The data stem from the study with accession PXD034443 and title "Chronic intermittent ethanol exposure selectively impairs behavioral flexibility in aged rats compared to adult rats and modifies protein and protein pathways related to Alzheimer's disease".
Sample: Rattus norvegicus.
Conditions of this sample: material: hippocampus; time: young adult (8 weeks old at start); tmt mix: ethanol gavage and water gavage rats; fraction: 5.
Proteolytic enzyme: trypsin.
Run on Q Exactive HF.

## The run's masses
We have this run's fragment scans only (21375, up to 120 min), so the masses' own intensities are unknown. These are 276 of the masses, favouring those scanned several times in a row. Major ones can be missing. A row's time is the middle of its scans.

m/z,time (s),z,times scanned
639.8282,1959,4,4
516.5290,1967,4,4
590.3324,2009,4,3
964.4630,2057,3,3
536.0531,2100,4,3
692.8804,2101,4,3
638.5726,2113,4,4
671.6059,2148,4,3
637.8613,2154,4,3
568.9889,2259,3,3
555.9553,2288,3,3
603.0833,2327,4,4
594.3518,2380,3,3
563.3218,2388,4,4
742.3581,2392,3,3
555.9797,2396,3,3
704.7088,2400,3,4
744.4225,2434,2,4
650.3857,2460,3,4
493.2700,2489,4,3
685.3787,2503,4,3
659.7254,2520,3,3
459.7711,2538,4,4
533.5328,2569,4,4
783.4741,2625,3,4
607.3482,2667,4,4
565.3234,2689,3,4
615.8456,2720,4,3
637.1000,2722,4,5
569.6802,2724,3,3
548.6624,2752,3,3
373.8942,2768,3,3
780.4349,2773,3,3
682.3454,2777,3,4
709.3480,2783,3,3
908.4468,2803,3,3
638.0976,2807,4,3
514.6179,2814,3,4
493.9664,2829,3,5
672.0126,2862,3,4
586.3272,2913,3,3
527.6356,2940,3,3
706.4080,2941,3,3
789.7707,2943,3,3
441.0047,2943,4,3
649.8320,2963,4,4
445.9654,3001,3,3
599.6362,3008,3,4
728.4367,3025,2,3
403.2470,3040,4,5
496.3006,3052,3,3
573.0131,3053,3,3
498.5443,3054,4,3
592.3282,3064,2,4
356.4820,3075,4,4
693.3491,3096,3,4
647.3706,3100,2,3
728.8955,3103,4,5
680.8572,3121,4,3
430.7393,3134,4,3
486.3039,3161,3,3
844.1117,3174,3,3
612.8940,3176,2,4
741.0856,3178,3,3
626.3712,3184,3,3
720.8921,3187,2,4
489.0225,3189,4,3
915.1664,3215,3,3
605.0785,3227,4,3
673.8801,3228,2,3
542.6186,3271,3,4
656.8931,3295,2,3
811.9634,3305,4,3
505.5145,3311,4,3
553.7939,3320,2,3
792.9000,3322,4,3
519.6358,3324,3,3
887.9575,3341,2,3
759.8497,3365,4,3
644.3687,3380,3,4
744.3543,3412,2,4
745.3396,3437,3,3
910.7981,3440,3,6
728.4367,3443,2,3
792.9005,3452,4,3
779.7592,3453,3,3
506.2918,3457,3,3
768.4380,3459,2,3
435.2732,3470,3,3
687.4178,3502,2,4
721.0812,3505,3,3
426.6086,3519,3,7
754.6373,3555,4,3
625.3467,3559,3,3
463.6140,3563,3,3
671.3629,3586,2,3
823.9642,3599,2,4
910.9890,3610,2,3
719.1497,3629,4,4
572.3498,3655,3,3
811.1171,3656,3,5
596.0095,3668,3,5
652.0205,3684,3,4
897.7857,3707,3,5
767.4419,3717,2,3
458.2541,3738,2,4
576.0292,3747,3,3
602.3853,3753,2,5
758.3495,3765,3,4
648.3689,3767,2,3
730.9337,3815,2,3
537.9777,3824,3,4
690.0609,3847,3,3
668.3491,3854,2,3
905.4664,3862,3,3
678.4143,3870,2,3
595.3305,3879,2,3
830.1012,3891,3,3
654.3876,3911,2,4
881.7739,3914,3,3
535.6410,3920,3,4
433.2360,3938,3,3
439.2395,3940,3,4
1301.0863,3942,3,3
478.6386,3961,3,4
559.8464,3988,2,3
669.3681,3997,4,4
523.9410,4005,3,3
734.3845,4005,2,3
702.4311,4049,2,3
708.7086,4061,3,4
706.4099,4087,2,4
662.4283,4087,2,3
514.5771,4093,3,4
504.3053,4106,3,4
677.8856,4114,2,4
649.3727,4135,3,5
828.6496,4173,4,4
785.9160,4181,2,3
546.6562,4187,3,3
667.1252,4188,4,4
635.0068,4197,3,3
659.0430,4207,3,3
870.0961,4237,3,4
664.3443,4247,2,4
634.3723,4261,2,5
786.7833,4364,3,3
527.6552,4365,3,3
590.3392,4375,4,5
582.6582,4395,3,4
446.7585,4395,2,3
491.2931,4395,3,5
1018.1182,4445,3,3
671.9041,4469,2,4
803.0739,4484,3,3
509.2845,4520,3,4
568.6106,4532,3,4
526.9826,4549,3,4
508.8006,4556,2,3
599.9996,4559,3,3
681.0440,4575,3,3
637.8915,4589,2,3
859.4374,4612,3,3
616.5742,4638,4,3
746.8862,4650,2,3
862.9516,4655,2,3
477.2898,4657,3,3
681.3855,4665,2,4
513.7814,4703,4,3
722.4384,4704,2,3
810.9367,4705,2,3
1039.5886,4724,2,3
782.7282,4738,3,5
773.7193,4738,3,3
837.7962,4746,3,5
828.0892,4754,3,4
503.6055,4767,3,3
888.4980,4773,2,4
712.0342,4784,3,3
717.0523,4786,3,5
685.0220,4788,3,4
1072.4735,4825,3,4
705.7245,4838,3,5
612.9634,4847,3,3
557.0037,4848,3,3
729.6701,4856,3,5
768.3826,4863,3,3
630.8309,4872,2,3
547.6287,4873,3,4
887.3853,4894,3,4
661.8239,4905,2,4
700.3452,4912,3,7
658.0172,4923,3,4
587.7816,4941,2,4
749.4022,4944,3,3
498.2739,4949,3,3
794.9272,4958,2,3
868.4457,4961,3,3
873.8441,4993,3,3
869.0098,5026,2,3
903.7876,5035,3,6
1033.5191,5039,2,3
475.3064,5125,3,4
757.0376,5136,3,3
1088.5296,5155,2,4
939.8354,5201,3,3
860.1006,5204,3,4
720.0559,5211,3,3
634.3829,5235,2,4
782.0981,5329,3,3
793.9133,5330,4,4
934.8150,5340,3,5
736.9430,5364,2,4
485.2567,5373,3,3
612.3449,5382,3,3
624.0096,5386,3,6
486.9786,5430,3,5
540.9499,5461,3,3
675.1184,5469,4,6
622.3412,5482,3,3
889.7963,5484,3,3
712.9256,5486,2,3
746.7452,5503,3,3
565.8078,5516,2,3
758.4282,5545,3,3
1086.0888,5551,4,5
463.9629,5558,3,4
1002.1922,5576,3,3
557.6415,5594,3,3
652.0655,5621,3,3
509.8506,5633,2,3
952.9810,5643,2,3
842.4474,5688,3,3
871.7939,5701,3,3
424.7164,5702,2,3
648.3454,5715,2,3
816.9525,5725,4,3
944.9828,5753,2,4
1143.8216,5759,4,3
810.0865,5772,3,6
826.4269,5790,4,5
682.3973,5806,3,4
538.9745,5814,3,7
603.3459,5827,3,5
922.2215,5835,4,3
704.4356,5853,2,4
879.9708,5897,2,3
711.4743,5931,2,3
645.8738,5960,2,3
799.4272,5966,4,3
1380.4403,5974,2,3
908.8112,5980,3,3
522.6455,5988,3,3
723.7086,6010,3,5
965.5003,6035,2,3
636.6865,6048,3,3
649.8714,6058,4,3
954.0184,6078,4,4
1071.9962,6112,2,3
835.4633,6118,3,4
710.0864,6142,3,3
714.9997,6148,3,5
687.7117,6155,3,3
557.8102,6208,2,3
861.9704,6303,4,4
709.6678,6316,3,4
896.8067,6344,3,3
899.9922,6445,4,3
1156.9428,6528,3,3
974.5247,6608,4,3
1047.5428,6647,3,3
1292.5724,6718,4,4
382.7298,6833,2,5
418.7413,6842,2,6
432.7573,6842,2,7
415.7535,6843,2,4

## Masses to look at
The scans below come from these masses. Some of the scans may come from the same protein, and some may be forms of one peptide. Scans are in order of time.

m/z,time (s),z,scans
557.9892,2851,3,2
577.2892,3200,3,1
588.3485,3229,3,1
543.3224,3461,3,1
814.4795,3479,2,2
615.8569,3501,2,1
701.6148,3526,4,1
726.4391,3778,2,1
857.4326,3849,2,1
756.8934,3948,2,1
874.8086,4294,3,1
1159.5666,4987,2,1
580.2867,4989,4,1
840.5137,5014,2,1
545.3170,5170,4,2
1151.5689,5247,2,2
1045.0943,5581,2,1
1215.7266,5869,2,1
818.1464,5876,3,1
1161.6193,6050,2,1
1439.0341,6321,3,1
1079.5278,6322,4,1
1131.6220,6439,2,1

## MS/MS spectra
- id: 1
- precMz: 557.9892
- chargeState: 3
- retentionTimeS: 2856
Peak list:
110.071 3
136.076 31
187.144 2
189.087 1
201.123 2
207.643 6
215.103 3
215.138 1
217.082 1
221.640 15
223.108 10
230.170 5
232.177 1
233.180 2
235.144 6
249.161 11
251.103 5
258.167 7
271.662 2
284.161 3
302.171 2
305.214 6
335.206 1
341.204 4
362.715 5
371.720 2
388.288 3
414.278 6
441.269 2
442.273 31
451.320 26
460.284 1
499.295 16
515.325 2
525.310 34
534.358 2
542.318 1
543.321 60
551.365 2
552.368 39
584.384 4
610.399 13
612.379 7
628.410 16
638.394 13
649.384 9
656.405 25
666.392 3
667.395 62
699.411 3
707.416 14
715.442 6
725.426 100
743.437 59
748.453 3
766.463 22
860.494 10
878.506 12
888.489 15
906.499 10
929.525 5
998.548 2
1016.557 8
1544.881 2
Plausible peptides:
* [+304.2071]-HTLSYVDTK[+304.2071] 99%
Source protein: Succinate dehydrogenase [ubiquinone] flavoprotein subunit, mitochondrial (Sdha, Q920L2)
Fragment annotation: 110.071 = H immonium, 136.076 = Y immonium, 187.144 = internal-TL-CO, 189.087 = internal-DT-CO, 201.123 = internal-LS, 215.103 = internal-VD, 215.138 = internal-TL, 217.082 = internal-DT, 221.640 = b1^2+, 223.108 = internal-SY-CO, 251.103 = internal-SY, 284.161 = internal-TLS-H2O, 302.171 = internal-TLS, 305.214 = tag ion, 414.278 = a1, 442.273 = b1, 451.320 = y1, 515.325 = a2, 525.310 = b2-H2O, 534.358 = y2-H2O, 543.321 = b2, 552.368 = y2, 628.410 = a3, 638.394 = b3-H2O, 649.384 = y3-H2O, 656.405 = b3, 667.395 = y3, 715.442 = a4, 725.426 = b4-H2O, 743.437 = b4, 748.453 = y4-H2O, 766.463 = y4, 878.506 = a5, 888.489 = b5-H2O, 906.499 = b5, 929.525 = y5, 998.548 = y6-H2O, 1016.557 = y6

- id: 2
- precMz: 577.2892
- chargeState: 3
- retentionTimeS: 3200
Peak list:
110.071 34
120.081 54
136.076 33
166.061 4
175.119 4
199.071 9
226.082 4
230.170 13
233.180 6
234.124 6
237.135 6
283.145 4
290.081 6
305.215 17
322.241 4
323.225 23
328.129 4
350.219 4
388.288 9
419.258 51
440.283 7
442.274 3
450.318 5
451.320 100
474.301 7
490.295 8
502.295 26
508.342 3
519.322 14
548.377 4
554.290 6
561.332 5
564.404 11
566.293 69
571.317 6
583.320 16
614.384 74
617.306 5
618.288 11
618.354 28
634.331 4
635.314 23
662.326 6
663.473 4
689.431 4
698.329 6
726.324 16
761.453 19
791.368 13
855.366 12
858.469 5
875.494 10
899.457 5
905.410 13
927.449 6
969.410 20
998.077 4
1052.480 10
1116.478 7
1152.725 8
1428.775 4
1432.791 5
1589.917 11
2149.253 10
Plausible peptides:
* [+304.2071]-NM[+15.9949]C[+57.0215]ENFYK[+304.2071] 99%
Source protein: Synaptojanin-1 (Synj1, Q62910)
Fragment annotation: 120.081 = F immonium, 136.076 = Y immonium, 290.081 = internal-C[+57.0215]E, 305.215 = tag ion, 419.258 = b1, 451.320 = y1, 502.295 = b2-CH4SO, 566.293 = b2, 614.384 = y2, 662.326 = b3-CH4SO, 698.329 = a3, 726.324 = b3, 761.453 = y3, 791.368 = b4-CH4SO, 855.366 = b4, 858.469 = y4-NH3, 875.494 = y4, 905.410 = b5-CH4SO, 969.410 = b5, 1052.480 = b6-CH4SO, 1116.478 = b6

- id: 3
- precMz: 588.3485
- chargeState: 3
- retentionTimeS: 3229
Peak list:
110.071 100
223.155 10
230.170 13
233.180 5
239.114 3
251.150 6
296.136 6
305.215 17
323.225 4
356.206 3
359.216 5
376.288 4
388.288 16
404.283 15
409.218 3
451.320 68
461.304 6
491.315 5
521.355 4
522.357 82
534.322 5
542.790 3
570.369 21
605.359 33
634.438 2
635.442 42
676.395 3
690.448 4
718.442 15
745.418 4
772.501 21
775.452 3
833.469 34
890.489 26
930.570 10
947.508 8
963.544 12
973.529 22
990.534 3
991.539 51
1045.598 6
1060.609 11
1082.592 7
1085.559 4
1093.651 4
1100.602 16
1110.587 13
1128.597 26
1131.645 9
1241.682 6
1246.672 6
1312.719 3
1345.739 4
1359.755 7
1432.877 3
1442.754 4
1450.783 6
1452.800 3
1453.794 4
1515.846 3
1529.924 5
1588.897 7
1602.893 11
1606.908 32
Plausible peptides:
* [+304.2071]-VSNIDGTHIAK[+304.2071] 99%
Source protein: Glucose-6-phosphate isomerase (Gpi, Q6P6V0)
Fragment annotation: 110.071 = H immonium, 223.155 = internal-HI-CO, 239.114 = internal-TH, 251.150 = internal-HI, 296.136 = internal-GTH, 305.215 = tag ion, 376.288 = a1, 404.283 = b1, 409.218 = internal-GTHI, 451.320 = y1, 491.315 = b2, 522.357 = y2, 605.359 = b3, 635.442 = y3, 690.448 = a4, 718.442 = b4, 772.501 = y4, 833.469 = b5, 890.489 = b6, 930.570 = y6, 963.544 = a7, 973.529 = b7-H2O, 991.539 = b7, 1045.598 = y7, 1100.602 = a8, 1110.587 = b8-H2O, 1128.597 = b8, 1241.682 = b9, 1312.719 = b10, 1359.755 = y10

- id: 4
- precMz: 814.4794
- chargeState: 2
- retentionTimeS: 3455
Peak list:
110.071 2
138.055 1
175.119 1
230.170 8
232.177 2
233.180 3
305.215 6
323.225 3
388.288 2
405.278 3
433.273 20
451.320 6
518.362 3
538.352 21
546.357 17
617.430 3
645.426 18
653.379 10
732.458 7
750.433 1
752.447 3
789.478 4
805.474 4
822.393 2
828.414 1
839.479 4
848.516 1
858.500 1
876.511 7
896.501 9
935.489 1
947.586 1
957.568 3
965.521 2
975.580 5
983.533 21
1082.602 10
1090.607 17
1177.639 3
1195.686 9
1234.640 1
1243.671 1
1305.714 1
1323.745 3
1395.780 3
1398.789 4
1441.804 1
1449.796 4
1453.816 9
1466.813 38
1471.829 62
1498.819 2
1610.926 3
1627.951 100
Plausible peptides:
* [+304.2071]-QLVSGSVN[+0.9840]SK[+304.2071] 99%
Source protein: CDC42 effector protein (Rho GTPase binding) 4 (Predicted), isoform CRA_a (Cdc42ep4, A0A8I5Y758)
Fragment annotation: 305.215 = tag ion, 405.278 = a1, 433.273 = b1, 451.320 = y1, 518.362 = a2, 538.352 = y2, 546.357 = b2, 617.430 = a3, 645.426 = b3, 653.379 = y3, 732.458 = b4, 752.447 = y4, 789.478 = b5, 805.474 = parent-H2O^2+, 839.479 = y5, 848.516 = a6, 858.500 = b6-H2O, 876.511 = b6, 896.501 = y6, 947.586 = a7, 957.568 = b7-H2O, 965.521 = y7-H2O, 975.580 = b7, 983.533 = y7, 1082.602 = y8, 1090.607 = b8, 1177.639 = b9, 1195.686 = y9, 1627.951 = parent

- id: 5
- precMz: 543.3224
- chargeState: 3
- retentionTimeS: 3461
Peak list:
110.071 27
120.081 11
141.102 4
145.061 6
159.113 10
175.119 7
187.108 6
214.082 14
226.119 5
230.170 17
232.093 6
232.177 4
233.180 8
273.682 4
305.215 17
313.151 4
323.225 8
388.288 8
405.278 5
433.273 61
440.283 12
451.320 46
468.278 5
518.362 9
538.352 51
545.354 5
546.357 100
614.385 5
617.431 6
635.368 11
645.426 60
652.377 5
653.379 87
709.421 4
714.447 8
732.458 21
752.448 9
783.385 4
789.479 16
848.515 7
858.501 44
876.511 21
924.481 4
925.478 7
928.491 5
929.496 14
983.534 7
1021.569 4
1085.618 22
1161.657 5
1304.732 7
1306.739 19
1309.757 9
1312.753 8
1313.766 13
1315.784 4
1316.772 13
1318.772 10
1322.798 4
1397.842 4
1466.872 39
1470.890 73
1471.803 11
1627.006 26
The same neutral mass as scan 4, in a different charge state and at about the same time. Shared peaks include that scan's b4, b5, b6, y1, y2, y3, y4 and y7.
Plausible peptides:
* [+304.2071]-QLVSGSVN[+0.9840]SK[+304.2071] 99%
Source protein: CDC42 effector protein (Rho GTPase binding) 4 (Predicted), isoform CRA_a (Cdc42ep4, A0A8I5Y758)
Fragment annotation: 145.061 = internal-SG, 159.113 = internal-VS-CO, 187.108 = internal-VS, 214.082 = internal-SGS-H2O, 232.093 = internal-SGS, 305.215 = tag ion, 405.278 = a1, 433.273 = b1, 451.320 = y1, 518.362 = a2, 538.352 = y2, 546.357 = b2, 617.431 = a3, 635.368 = y3-H2O, 645.426 = b3, 653.379 = y3, 714.447 = b4-H2O, 732.458 = b4, 752.448 = y4, 789.479 = b5, 848.515 = a6, 858.501 = b6-H2O, 876.511 = b6, 983.534 = y7

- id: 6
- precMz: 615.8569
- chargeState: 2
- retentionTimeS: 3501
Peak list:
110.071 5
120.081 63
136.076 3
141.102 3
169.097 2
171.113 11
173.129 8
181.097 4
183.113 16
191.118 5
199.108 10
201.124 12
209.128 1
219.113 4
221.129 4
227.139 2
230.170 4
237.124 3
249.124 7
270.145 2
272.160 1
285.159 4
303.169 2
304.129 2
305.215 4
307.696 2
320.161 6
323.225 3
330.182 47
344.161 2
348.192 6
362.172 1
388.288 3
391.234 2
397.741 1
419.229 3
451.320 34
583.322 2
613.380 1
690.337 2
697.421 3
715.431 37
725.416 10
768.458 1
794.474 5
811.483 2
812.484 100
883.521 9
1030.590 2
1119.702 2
Plausible peptides:
* VTFAPTYK[+304.2071] 99%
Source protein: Synaptojanin-1 (Synj1, Q62910)
Fragment annotation: 120.081 = F immonium, 136.076 = Y immonium, 141.102 = internal-AP-CO, 169.097 = internal-AP, 171.113 = internal-PT-CO, 173.129 = a2, 181.097 = internal-PT-H2O, 183.113 = b2-H2O, 191.118 = internal-FA-CO, 199.108 = internal-PT, 201.124 = b2, 219.113 = internal-FA, 221.129 = internal-TF-CO, 249.124 = internal-TF, 270.145 = internal-APT, 305.215 = tag ion, 320.161 = internal-TFA, 330.182 = b3-H2O, 344.161 = internal-PTY-H2O, 348.192 = b3, 362.172 = internal-PTY, 391.234 = a4, 397.741 = y4-H2O^2+, 419.229 = b4, 451.320 = y1, 697.421 = y3-H2O, 715.431 = y3, 794.474 = y4-H2O, 812.484 = y4, 883.521 = y5, 1030.590 = y6

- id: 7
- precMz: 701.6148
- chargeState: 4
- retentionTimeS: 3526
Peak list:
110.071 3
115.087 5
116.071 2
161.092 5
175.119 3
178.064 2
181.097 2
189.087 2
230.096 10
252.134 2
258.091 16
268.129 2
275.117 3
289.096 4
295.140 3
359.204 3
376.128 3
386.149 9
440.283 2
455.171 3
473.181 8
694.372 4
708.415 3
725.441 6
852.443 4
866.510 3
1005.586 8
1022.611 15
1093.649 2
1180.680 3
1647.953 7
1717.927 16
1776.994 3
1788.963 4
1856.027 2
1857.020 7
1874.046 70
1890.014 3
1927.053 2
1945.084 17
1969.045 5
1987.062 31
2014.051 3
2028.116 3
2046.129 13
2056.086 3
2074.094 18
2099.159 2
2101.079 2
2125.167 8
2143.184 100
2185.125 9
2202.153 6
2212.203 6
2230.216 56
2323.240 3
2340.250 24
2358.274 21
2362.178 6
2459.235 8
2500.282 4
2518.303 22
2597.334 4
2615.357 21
Plausible peptides:
* [+304.2071]-TSPC[+57.0215]QSPTAPEYSAPSLPIRPSR 90%
Source protein: Synaptojanin-1 (Synj1, Q62910)
Fragment annotation: 175.119 = y1, 359.204 = y3, 708.415 = y6-NH3, 725.441 = y6, 1005.586 = y9-NH3, 1022.611 = y9, 1093.649 = y10, 1180.680 = y11

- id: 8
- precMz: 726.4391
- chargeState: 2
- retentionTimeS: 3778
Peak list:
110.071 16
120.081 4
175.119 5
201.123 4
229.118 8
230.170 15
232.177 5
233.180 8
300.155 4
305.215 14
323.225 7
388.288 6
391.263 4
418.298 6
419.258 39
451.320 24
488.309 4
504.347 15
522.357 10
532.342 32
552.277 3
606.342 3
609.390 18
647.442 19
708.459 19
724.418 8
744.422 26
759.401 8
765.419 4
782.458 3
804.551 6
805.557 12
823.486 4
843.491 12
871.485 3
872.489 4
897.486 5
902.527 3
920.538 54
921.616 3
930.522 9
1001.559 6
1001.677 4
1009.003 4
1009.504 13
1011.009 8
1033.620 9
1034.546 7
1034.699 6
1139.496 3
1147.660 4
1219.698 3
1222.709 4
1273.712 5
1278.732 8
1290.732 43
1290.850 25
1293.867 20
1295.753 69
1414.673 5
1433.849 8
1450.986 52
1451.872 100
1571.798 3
Plausible peptides:
* [+304.2071]-NLPDVSAK[+304.2071] 99%
Source protein: Ketohexokinase (Khk, Q02974)
Fragment annotation: 305.215 = tag ion, 391.263 = a1, 419.258 = b1, 451.320 = y1, 504.347 = a2, 522.357 = y2, 532.342 = b2, 609.390 = y3, 708.459 = y4, 744.422 = b4, 823.486 = y5, 843.491 = b5, 902.527 = y6-H2O, 920.538 = y6, 930.522 = b6, 1001.559 = b7, 1033.620 = y7, 1451.872 = parent

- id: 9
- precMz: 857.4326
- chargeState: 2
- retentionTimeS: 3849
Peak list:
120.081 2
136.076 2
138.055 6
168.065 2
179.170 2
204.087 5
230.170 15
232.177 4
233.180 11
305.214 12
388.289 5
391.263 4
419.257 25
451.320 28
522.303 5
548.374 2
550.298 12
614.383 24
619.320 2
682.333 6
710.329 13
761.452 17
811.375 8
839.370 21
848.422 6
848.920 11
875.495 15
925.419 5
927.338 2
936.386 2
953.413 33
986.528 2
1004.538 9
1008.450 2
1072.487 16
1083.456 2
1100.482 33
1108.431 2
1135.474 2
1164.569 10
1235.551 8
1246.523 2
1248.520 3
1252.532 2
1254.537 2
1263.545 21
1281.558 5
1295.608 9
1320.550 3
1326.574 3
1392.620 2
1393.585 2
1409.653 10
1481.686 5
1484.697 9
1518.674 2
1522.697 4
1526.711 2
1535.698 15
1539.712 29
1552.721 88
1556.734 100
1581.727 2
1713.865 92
Relative to scan 2, this peptide measures about 16.00 Da lighter. The peaks in common include scan 2's b1, y1, y2, y3 and y4. Moved by the same mass: scan 2's b2 to 550.298, b3 to 710.329, b4 to 839.370, b5 to 953.413, b6 to 1100.482.
Plausible peptides:
* [+304.2071]-NMC[+57.0215]ENFYK[+304.2071] 99%
Source protein: Synaptojanin-1 (Synj1, Q62910)
Fragment annotation: 120.081 = F immonium, 136.076 = Y immonium, 305.214 = tag ion, 391.263 = a1, 419.257 = b1, 451.320 = y1, 522.303 = a2, 550.298 = b2, 614.383 = y2, 682.333 = a3, 710.329 = b3, 761.452 = y3, 811.375 = a4, 839.370 = b4, 848.422 = parent-H2O^2+, 848.920 = parent-NH3^2+, 875.495 = y4, 925.419 = a5, 936.386 = b5-NH3, 953.413 = b5, 986.528 = y5-H2O, 1004.538 = y5, 1072.487 = a6, 1083.456 = b6-NH3, 1100.482 = b6, 1164.569 = y6, 1235.551 = a7, 1246.523 = b7-NH3, 1263.545 = b7, 1295.608 = y7, 1713.865 = parent

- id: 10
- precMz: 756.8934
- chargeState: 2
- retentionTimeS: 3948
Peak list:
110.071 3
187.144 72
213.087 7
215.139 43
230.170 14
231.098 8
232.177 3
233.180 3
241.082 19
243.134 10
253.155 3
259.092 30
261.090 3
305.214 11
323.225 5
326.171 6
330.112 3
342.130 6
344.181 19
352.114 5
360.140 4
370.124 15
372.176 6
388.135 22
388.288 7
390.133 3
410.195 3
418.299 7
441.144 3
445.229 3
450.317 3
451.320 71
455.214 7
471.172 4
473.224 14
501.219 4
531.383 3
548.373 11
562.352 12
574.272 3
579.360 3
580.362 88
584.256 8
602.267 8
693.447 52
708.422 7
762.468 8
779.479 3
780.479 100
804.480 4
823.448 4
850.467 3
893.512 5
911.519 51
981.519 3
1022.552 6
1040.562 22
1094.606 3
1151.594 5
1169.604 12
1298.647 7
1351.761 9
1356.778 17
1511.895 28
Plausible peptides:
* TLEEEMSLEK[+304.2071] 99%
Source protein: Synaptojanin-1 (Synj1, Q62910)
Fragment annotation: 187.144 = a2, 215.139 = b2, 231.098 = internal-EE-CO, 241.082 = internal-EE-H2O, 243.134 = internal-LE, 259.092 = internal-EE, 261.090 = internal-EM, 305.214 = tag ion, 326.171 = b3-H2O, 344.181 = b3, 370.124 = internal-EEE-H2O, 372.176 = internal-LEE, 388.135 = internal-EEE, 390.133 = internal-EEM, 445.229 = a4, 451.320 = y1, 455.214 = b4-H2O, 473.224 = b4, 501.219 = internal-LEEE, 562.352 = y2-H2O, 574.272 = a5, 580.362 = y2, 584.256 = b5-H2O, 602.267 = b5, 693.447 = y3, 762.468 = y4-H2O, 780.479 = y4, 893.512 = y5-H2O, 911.519 = y5, 1022.552 = y6-H2O, 1040.562 = y6, 1151.594 = y7-H2O, 1169.604 = y7, 1298.647 = y8

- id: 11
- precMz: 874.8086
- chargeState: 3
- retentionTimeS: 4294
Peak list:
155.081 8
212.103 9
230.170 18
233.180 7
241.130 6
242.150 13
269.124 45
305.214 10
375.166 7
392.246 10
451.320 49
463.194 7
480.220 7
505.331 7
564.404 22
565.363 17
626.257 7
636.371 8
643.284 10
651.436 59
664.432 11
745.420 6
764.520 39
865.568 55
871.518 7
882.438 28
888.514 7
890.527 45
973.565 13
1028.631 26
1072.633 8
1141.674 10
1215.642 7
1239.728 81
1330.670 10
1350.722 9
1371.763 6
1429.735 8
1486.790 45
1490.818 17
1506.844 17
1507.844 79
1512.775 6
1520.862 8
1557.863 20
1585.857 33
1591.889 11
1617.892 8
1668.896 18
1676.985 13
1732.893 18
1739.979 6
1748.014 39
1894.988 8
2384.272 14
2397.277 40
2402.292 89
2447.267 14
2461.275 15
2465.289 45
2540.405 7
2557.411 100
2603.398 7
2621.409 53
Plausible peptides:
* [+304.2071]-SIMMDGK[+304.2071]DVM[+15.9949]PEVNK[+304.2071] 99%
Source protein: Glucose-6-phosphate isomerase (Gpi, Q6P6V0)
Fragment annotation: 305.214 = tag ion, 392.246 = b1, 451.320 = y1, 505.331 = b2, 565.363 = y2, 636.371 = b3, 664.432 = y3, 882.438 = b5, 890.527 = y5, 973.565 = y6-CH4SO, 1072.633 = y7-CH4SO, 1371.763 = b7, 1486.790 = b8, 1557.863 = a9, 1585.857 = b9, 1668.896 = b10-CH4SO, 1676.985 = y10-CH4SO, 1732.893 = b10, 1894.988 = b12-CH4SO

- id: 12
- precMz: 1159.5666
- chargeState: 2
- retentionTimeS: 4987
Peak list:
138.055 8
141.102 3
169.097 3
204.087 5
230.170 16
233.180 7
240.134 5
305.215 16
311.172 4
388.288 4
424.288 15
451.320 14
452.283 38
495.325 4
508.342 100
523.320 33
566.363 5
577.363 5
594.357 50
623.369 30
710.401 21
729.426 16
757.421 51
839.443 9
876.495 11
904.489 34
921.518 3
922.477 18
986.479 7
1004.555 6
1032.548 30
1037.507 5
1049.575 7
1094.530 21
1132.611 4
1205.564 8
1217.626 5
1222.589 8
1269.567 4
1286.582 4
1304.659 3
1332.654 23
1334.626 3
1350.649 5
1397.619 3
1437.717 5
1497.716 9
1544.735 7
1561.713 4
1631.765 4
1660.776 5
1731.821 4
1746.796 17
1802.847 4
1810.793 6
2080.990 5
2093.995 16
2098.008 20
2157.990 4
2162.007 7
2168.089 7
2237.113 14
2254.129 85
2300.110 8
Plausible peptides:
* [+304.2071]-FAAYFQQGDM[+15.9949]ESN[+0.9840]GK[+304.2071] 99%
Source protein: Glucose-6-phosphate isomerase (Gpi, Q6P6V0)
Fragment annotation: 305.215 = tag ion, 424.288 = a1, 451.320 = y1, 452.283 = b1, 495.325 = a2, 508.342 = y2, 523.320 = b2, 566.363 = a3, 594.357 = b3, 623.369 = y3, 710.401 = y4, 729.426 = a4, 757.421 = b4, 839.443 = y5, 876.495 = a5, 904.489 = b5, 922.477 = y6-CH4SO, 986.479 = y6, 1004.555 = a6, 1032.548 = b6, 1037.507 = y7-CH4SO, 1094.530 = y8-CH4SO, 1217.626 = b8, 1222.589 = y9-CH4SO, 1269.567 = y9-NH3, 1286.582 = y9, 1304.659 = a9, 1332.654 = b9, 1350.649 = y10-CH4SO, 1397.619 = y10-NH3, 1497.716 = y11-CH4SO, 1544.735 = b11-CH4SO, 1561.713 = y11, 1631.765 = b12-CH4SO, 1660.776 = y12-CH4SO, 1731.821 = y13-CH4SO, 1746.796 = b13-CH4SO, 1802.847 = y14-CH4SO, 1810.793 = b13

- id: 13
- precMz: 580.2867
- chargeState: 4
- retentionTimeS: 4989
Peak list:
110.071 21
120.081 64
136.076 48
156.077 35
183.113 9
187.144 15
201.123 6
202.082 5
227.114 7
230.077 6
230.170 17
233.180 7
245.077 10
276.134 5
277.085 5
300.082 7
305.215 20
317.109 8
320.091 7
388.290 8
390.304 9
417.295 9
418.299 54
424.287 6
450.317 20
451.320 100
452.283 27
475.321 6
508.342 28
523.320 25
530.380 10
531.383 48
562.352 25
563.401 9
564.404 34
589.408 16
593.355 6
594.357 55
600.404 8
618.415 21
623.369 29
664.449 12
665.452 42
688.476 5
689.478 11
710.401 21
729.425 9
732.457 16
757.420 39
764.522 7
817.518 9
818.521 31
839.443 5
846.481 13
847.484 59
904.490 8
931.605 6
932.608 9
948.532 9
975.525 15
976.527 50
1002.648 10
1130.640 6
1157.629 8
Same neutral mass as scan 12, in a different charge state and at about the same time. Recurring here: that scan's b3, b4, b5, y1, y2, y3, y4 and y5.
Plausible peptides:
* [+304.2071]-FAAYFQQGDM[+15.9949]ESN[+0.9840]GK[+304.2071] 99%
Source protein: Glucose-6-phosphate isomerase (Gpi, Q6P6V0)
Fragment annotation: 120.081 = F immonium, 136.076 = Y immonium, 305.215 = tag ion, 320.091 = internal-GDM[+15.9949], 424.287 = a1, 451.320 = y1, 452.283 = b1, 508.342 = y2, 523.320 = b2, 594.357 = b3, 623.369 = y3, 710.401 = y4, 729.425 = a4, 757.420 = b4, 839.443 = y5, 904.490 = b5

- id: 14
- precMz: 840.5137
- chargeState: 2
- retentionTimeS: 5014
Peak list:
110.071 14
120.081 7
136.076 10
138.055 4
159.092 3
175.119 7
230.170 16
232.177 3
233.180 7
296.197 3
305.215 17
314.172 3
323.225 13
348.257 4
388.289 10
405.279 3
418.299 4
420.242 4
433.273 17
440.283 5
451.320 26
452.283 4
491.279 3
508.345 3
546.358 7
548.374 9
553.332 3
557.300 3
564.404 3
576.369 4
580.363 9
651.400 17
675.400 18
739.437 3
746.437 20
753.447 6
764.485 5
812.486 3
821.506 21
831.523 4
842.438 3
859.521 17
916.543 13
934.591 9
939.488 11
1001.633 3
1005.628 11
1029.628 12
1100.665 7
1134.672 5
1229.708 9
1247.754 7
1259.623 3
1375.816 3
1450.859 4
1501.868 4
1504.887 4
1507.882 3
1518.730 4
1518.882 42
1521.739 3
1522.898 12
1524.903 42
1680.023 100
Plausible peptides:
* [+304.2071]-QLEALGLAEK[+304.2071] 99%
Source protein: Synaptojanin-1 (Synj1, Q62910)
Fragment annotation: 305.215 = tag ion, 314.172 = internal-LEA, 405.279 = a1, 433.273 = b1, 451.320 = y1, 546.358 = b2, 580.363 = y2, 651.400 = y3, 675.400 = b3, 746.437 = b4, 764.485 = y4, 821.506 = y5, 831.523 = a5, 859.521 = b5, 916.543 = b6, 934.591 = y6, 1001.633 = a7, 1005.628 = y7, 1029.628 = b7, 1100.665 = b8, 1134.672 = y8, 1229.708 = b9, 1247.754 = y9, 1680.023 = parent

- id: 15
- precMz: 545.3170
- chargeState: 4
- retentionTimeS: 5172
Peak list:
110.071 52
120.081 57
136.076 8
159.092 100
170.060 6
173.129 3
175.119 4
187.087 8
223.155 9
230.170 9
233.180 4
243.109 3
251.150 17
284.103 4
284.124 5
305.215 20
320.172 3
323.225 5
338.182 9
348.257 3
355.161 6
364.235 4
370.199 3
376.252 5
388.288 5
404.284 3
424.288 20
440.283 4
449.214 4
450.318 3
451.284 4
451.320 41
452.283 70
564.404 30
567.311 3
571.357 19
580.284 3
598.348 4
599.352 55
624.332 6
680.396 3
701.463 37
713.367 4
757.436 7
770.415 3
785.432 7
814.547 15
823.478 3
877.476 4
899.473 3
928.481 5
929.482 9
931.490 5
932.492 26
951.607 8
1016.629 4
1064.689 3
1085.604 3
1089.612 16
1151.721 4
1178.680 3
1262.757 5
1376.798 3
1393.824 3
Plausible peptides:
* [+304.2071]-FFWNQSLHLHLK[+304.2071] 99%
Source protein: Synaptojanin-1 (Synj1, Q62910)
Fragment annotation: 110.071 = H immonium, 120.081 = F immonium, 159.092 = W immonium, 223.155 = internal-LH-CO, 243.109 = internal-NQ, 251.150 = internal-LH, 305.215 = tag ion, 320.172 = internal-SLH-H2O, 338.182 = internal-SLH, 364.235 = internal-LHL, 424.288 = a1, 451.320 = y1, 452.283 = b1, 564.404 = y2, 571.357 = a2, 599.352 = b2, 701.463 = y3, 757.436 = a3, 785.432 = b3, 814.547 = y4, 899.473 = b4, 951.607 = y5, 1064.689 = y6, 1151.721 = y7, 1262.757 = y8-NH3, 1376.798 = y9-NH3, 1393.824 = y9

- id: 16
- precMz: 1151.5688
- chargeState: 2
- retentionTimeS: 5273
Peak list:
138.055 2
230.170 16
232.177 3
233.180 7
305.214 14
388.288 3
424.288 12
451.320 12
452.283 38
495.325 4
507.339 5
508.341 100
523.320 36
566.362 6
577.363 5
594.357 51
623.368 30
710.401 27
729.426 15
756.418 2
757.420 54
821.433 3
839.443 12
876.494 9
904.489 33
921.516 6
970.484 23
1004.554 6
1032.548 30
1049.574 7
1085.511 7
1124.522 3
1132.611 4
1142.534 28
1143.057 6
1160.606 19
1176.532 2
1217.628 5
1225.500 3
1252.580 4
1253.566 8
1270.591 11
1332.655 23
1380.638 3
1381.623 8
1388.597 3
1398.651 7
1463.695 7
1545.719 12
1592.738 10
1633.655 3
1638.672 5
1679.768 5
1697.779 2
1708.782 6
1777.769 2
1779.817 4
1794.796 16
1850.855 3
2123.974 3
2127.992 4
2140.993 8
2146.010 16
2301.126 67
Compared with scan 13, the neutral mass is about 15.99 Da lighter. Shared peaks include scan 13's b3, b4, b5, y1, y2, y3, y4 and y5.
Plausible peptides:
* [+304.2071]-FAAYFQQGDMESN[+0.9840]GK[+304.2071] 99%
Source protein: Glucose-6-phosphate isomerase (Gpi, Q6P6V0)
Fragment annotation: 305.214 = tag ion, 424.288 = a1, 451.320 = y1, 452.283 = b1, 495.325 = a2, 508.341 = y2, 523.320 = b2, 566.362 = a3, 594.357 = b3, 623.368 = y3, 710.401 = y4, 729.426 = a4, 757.420 = b4, 821.433 = y5-H2O, 839.443 = y5, 876.494 = a5, 904.489 = b5, 970.484 = y6, 1004.554 = a6, 1032.548 = b6, 1085.511 = y7, 1124.522 = y8-H2O, 1132.611 = a7, 1142.534 = y8, 1143.057 = parent-NH3^2+, 1160.606 = b7, 1217.628 = b8, 1252.580 = y9-H2O, 1253.566 = y9-NH3, 1270.591 = y9, 1332.655 = b9, 1380.638 = y10-H2O, 1381.623 = y10-NH3, 1398.651 = y10, 1463.695 = b10, 1545.719 = y11, 1592.738 = b11, 1679.768 = b12, 1708.782 = y12, 1777.769 = b13-NH3, 1779.817 = y13, 1794.796 = b13, 1850.855 = y14

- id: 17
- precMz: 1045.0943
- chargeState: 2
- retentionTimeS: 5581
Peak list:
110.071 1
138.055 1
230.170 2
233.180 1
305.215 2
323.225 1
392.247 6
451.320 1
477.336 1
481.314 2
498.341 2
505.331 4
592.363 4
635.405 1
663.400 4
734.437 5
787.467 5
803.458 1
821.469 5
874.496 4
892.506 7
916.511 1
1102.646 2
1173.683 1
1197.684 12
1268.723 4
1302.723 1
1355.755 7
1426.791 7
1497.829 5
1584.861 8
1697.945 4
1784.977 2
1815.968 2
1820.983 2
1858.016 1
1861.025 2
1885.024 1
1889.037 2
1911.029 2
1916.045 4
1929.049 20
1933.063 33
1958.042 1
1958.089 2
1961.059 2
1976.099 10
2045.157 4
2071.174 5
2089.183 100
Plausible peptides:
* [+304.2071]-SLSAASAPLAETSTPLRL 99%
Source protein: ProSAAS (Pcsk1n, Q9QXU9)
Fragment annotation: 305.215 = tag ion, 392.247 = b1, 477.336 = a2, 481.314 = y4-NH3, 498.341 = y4, 505.331 = b2, 592.363 = b3, 635.405 = a4, 663.400 = b4, 734.437 = b5, 787.467 = y7, 803.458 = b6-H2O, 821.469 = b6, 874.496 = b7-H2O, 892.506 = b7, 916.511 = y8, 1102.646 = b9, 1173.683 = b10, 1197.684 = y11, 1268.723 = y12, 1302.723 = b11, 1355.755 = y13, 1426.791 = y14, 1497.829 = y15, 1584.861 = y16, 1697.945 = y17, 1958.089 = b17, 2089.183 = parent

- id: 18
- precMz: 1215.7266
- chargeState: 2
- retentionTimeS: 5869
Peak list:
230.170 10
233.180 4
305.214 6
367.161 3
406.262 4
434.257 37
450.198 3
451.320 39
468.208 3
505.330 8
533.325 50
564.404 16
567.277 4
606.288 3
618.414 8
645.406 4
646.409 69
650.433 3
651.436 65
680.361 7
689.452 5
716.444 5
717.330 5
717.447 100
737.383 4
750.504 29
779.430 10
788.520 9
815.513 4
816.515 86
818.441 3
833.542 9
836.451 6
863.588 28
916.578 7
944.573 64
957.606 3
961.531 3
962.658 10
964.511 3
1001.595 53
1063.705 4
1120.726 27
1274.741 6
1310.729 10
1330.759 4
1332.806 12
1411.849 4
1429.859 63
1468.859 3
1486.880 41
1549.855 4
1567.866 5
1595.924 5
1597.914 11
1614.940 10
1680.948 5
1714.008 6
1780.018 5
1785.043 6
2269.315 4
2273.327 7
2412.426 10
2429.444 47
Plausible peptides:
* [+304.2071]-EVIAVQGPPDGTVLVSIK[+304.2071] 99%
Source protein: Synaptojanin-1 (Synj1, Q62910)
Fragment annotation: 305.214 = tag ion, 367.161 = internal-GPPD, 406.262 = a1, 434.257 = b1, 451.320 = y1, 468.208 = internal-PPDGT, 505.330 = a2, 533.325 = b2, 564.404 = y2, 567.277 = internal-PPDGTV, 618.414 = a3, 646.409 = b3, 651.436 = y3, 689.452 = a4, 717.447 = b4, 750.504 = y4, 788.520 = a5, 816.515 = b5, 863.588 = y5, 916.578 = a6, 944.573 = b6, 962.658 = y6, 1001.595 = b7, 1063.705 = y7, 1120.726 = y8, 1310.729 = b10, 1332.806 = y10, 1411.849 = y11-H2O, 1429.859 = y11, 1468.859 = y12-H2O, 1486.880 = y12, 1549.855 = b13-H2O, 1567.866 = b13, 1597.914 = y13-NH3, 1614.940 = y13, 1680.948 = b14, 1714.008 = y14, 1780.018 = b15, 1785.043 = y15

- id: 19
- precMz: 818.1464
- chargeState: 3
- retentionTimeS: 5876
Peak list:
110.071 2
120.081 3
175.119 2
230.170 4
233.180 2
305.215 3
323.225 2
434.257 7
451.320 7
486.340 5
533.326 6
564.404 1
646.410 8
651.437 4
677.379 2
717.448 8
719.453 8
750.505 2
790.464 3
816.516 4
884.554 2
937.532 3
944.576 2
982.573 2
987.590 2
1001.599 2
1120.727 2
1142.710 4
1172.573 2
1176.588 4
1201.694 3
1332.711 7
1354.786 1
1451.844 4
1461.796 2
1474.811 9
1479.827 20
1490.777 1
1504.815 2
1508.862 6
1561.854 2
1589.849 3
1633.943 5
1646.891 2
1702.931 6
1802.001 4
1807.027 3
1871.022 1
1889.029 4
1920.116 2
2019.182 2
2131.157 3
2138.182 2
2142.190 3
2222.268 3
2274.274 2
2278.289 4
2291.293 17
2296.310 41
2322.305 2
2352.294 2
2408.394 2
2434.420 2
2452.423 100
Relative to scan 18, the neutral mass is about 21.98 Da heavier. The peaks in common include that scan's b5, b6, b7, y1, y2, y3, y4 and y8. Shifted by that mass: that scan's b10 to 1332.711, b13 to 1589.849, b14 to 1702.931, b15 to 1802.001, y10 to 1354.786.
Plausible peptides:
* [+304.2071]-EVIAVQGPPDGTVLVSIK[+304.2071] with a sodium ion in place of a proton (+21.982 Da) (unlocalised) 90%
Source protein: Synaptojanin-1 (Synj1, Q62910)
Fragment annotation: 305.215 = tag ion, 434.257 = b1, 451.320 = y1, 533.326 = b2, 564.404 = y2, 646.410 = b3, 651.437 = y3, 717.448 = b4, 750.505 = y4, 816.516 = b5, 944.576 = b6, 1001.599 = b7, 1120.727 = y8, 1332.711 = b10, 1354.786 = y10, 1451.844 = y11, 1490.777 = b12, 1508.862 = y12, 1561.854 = a13, 1589.849 = b13, 1702.931 = b14, 1802.001 = b15, 1807.027 = y15, 1871.022 = b16-H2O, 1889.029 = b16, 1920.116 = y16, 2019.182 = y17, 2452.423 = parent

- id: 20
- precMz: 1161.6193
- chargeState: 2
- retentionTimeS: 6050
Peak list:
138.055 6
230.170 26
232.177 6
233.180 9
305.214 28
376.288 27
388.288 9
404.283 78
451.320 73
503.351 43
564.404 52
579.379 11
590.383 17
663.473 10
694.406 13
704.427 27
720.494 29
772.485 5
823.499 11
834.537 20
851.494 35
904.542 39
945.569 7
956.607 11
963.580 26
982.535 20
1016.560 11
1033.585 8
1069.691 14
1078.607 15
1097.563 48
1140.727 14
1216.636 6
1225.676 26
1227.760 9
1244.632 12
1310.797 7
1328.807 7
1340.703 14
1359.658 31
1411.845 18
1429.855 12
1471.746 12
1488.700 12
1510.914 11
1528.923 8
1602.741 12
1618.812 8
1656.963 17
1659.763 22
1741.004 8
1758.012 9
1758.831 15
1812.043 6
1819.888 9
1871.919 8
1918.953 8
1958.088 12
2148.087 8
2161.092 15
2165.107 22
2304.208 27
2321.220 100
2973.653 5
Plausible peptides:
* [+304.2071]-VVSNFMDFDENGVLK[+304.2071] 99%
Source protein: 5'-nucleotidase (Nt5c3a, A6K120)
Fragment annotation: 305.214 = tag ion, 376.288 = a1, 404.283 = b1, 451.320 = y1, 503.351 = b2, 564.404 = y2, 590.383 = b3, 663.473 = y3, 704.427 = b4, 720.494 = y4, 823.499 = a5, 834.537 = y5, 851.494 = b5, 945.569 = y6-H2O, 963.580 = y6, 982.535 = b6, 1078.607 = y7, 1097.563 = b7, 1216.636 = a8, 1225.676 = y8, 1244.632 = b8, 1340.703 = y9, 1359.658 = b9, 1471.746 = y10, 1488.700 = b10, 1602.741 = b11, 1618.812 = y11, 1659.763 = b12, 1758.831 = b13, 1819.888 = y13, 1871.919 = b14, 1918.953 = y14

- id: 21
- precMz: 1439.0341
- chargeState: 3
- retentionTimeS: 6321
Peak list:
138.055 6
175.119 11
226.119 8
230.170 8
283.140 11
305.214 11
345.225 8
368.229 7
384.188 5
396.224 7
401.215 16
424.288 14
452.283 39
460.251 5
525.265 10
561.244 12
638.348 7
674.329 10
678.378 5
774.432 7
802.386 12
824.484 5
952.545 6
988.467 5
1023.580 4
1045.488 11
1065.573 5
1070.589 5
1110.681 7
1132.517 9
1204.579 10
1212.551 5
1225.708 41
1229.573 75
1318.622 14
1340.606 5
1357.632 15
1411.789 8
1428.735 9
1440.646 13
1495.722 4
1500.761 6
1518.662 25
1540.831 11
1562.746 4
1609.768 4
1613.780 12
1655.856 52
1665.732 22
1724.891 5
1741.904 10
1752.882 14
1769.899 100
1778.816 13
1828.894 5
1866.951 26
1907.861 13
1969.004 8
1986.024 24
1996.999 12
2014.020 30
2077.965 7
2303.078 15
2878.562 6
Plausible peptides:
* [+304.2071]-FPEK[+304.2071]DWEDNPFPQGIELFC[+57.0215]QPSGWQLC[+57.0215]PER 99%
Source protein: SET binding factor 1 (Sbf1, M0RAP5)
Fragment annotation: 175.119 = y1, 226.119 = internal-PQ, 283.140 = internal-PQG, 305.214 = tag ion, 384.188 = y3-NH3, 396.224 = internal-PQGI, 401.215 = y3, 424.288 = a1, 452.283 = b1, 525.265 = internal-PQGIE, 561.244 = y4, 638.348 = internal-PQGIEL, 674.329 = y5, 678.378 = b3, 774.432 = internal-PEK[+304.2071]D, 802.386 = y6, 988.467 = y7, 1045.488 = y8, 1110.681 = b4, 1132.517 = y9, 1212.551 = y10-NH3, 1225.708 = b5, 1229.573 = y10, 1340.606 = y11-NH3, 1357.632 = y11, 1411.789 = b6, 1540.831 = b7, 1655.856 = b8, 1741.904 = a9, 1752.882 = b9-NH3, 1769.899 = b9, 1866.951 = b10, 1986.024 = a11, 1996.999 = b11-NH3, 2014.020 = b11

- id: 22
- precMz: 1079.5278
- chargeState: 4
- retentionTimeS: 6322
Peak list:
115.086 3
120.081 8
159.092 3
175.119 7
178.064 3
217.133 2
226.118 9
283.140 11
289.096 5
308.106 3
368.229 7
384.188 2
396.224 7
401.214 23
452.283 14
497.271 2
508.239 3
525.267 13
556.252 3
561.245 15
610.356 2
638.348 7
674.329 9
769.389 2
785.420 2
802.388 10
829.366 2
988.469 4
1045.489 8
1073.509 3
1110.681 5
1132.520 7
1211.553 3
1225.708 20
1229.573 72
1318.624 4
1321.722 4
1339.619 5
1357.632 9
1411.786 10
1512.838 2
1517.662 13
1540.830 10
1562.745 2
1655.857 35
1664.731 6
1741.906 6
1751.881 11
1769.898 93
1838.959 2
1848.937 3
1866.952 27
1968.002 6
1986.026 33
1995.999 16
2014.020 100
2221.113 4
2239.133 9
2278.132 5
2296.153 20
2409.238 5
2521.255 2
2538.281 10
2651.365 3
The same neutral mass as scan 21, at another charge and at about the same time. Shared peaks include that scan's y4, y5, y6, y7, y8, y9, y10 and y11.
Plausible peptides:
* [+304.2071]-FPEK[+304.2071]DWEDNPFPQGIELFC[+57.0215]QPSGWQLC[+57.0215]PER 99%
Source protein: SET binding factor 1 (Sbf1, M0RAP5)
Fragment annotation: 120.081 = F immonium, 159.092 = W immonium, 175.119 = y1, 226.118 = internal-PQ, 283.140 = internal-PQG, 289.096 = internal-C[+57.0215]Q, 308.106 = internal-FC[+57.0215], 384.188 = y3-NH3, 396.224 = internal-PQGI, 401.214 = y3, 452.283 = b1, 525.267 = internal-PQGIE, 556.252 = internal-PSGWQ, 561.245 = y4, 638.348 = internal-PQGIEL, 674.329 = y5, 802.388 = y6, 988.469 = y7, 1045.489 = y8, 1110.681 = b4, 1132.520 = y9, 1211.553 = y10-H2O, 1225.708 = b5, 1229.573 = y10, 1339.619 = y11-H2O, 1357.632 = y11, 1411.786 = b6, 1512.838 = a7, 1517.662 = y12, 1540.830 = b7, 1655.857 = b8, 1664.731 = y13, 1741.906 = a9, 1751.881 = b9-H2O, 1769.898 = b9, 1838.959 = a10, 1848.937 = b10-H2O, 1866.952 = b10, 1986.026 = a11, 1995.999 = b11-H2O, 2014.020 = b11, 2221.113 = b13-H2O, 2239.133 = b13, 2278.132 = b14-H2O, 2296.153 = b14, 2409.238 = b15, 2521.255 = b16-NH3, 2538.281 = b16, 2651.365 = b17

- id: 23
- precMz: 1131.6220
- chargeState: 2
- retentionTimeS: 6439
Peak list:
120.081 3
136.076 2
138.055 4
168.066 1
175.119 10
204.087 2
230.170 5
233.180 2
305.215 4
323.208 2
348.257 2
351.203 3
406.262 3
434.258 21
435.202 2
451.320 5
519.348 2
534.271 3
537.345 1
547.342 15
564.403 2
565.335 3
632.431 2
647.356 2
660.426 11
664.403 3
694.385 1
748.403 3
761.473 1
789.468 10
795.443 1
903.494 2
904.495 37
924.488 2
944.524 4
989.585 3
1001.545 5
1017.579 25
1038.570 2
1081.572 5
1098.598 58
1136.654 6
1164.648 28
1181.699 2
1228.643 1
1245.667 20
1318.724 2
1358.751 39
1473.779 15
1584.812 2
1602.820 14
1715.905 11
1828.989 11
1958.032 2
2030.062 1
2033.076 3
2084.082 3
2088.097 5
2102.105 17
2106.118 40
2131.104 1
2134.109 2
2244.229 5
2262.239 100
Plausible peptides:
* [+304.2071]-ELLEDLFPGPVTLVMER 99%
Source protein: Threonylcarbamoyl-AMP synthase (Yrdc, Q499R4)
Fragment annotation: 120.081 = F immonium, 175.119 = y1, 305.215 = tag ion, 351.203 = internal-PGPV, 406.262 = a1, 434.258 = b1, 435.202 = y3, 519.348 = a2, 534.271 = y4, 547.342 = b2, 565.335 = internal-PGPVTL, 632.431 = a3, 647.356 = y5, 660.426 = b3, 748.403 = y6, 761.473 = a4, 789.468 = b4, 904.495 = b5, 944.524 = y8, 989.585 = a6, 1001.545 = y9, 1017.579 = b6, 1081.572 = y10-NH3, 1098.598 = y10, 1136.654 = a7, 1164.648 = b7, 1228.643 = y11-NH3, 1245.667 = y11, 1318.724 = b9, 1358.751 = y12, 1473.779 = y13, 1584.812 = y14-H2O, 1602.820 = y14, 1715.905 = y15, 1828.989 = y16, 2262.239 = parent

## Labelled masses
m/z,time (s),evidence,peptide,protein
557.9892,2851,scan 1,[+304.2071]-HTLSYVDTK[+304.2071],Sdha
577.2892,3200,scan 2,[+304.2071]-NM[+15.9949]C[+57.0215]ENFYK[+304.2071],Synj1
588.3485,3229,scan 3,[+304.2071]-VSNIDGTHIAK[+304.2071],Gpi
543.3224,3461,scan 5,[+304.2071]-QLVSGSVN[+0.9840]SK[+304.2071],Cdc42ep4
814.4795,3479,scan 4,[+304.2071]-QLVSGSVN[+0.9840]SK[+304.2071],Cdc42ep4
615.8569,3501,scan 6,VTFAPTYK[+304.2071],Synj1
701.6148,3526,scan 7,[+304.2071]-TSPC[+57.0215]QSPTAPEYSAPSLPIRPSR,Synj1
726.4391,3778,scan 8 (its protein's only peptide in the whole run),[+304.2071]-NLPDVSAK[+304.2071],Khk (rests on one peptide)
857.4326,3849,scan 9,[+304.2071]-NMC[+57.0215]ENFYK[+304.2071],Synj1
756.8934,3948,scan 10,TLEEEMSLEK[+304.2071],Synj1
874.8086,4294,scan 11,[+304.2071]-SIMMDGK[+304.2071]DVM[+15.9949]PEVNK[+304.2071],Gpi
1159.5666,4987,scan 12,[+304.2071]-FAAYFQQGDM[+15.9949]ESN[+0.9840]GK[+304.2071],Gpi
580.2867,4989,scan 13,[+304.2071]-FAAYFQQGDM[+15.9949]ESN[+0.9840]GK[+304.2071],Gpi
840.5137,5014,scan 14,[+304.2071]-QLEALGLAEK[+304.2071],Synj1
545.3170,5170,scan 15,[+304.2071]-FFWNQSLHLHLK[+304.2071],Synj1
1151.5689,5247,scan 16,[+304.2071]-FAAYFQQGDMESN[+0.9840]GK[+304.2071],Gpi
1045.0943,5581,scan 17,[+304.2071]-SLSAASAPLAETSTPLRL,Pcsk1n
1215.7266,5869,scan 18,[+304.2071]-EVIAVQGPPDGTVLVSIK[+304.2071],Synj1
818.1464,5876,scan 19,[+304.2071]-EVIAVQGPPDGTVLVSIK[+304.2071] with a sodium ion in place of a proton (+21.982 Da) (unlocalised),Synj1
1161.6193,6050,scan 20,[+304.2071]-VVSNFMDFDENGVLK[+304.2071],Nt5c3a
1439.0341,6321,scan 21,[+304.2071]-FPEK[+304.2071]DWEDNPFPQGIELFC[+57.0215]QPSGWQLC[+57.0215]PER,Sbf1
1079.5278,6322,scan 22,[+304.2071]-FPEK[+304.2071]DWEDNPFPQGIELFC[+57.0215]QPSGWQLC[+57.0215]PER,Sbf1
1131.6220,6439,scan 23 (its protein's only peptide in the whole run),[+304.2071]-ELLEDLFPGPVTLVMER,Yrdc (rests on one peptide)

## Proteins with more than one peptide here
- Scans 2, 6, 7, 9, 10, 14, 15, 18 and 19: 7 peptides of Synaptojanin-1 (Synj1, Q62910). These scans cover residues 158-169, 405-414, 519-526, 778-785, 884-901, 976-985 and 1048-1070 of its 1574 residues.
- Scans 3, 11, 12, 13 and 16: 3 peptides of Glucose-6-phosphate isomerase (Gpi, Q6P6V0). These scans cover residues 110-124, 184-194 and 348-362 of its 558 residues.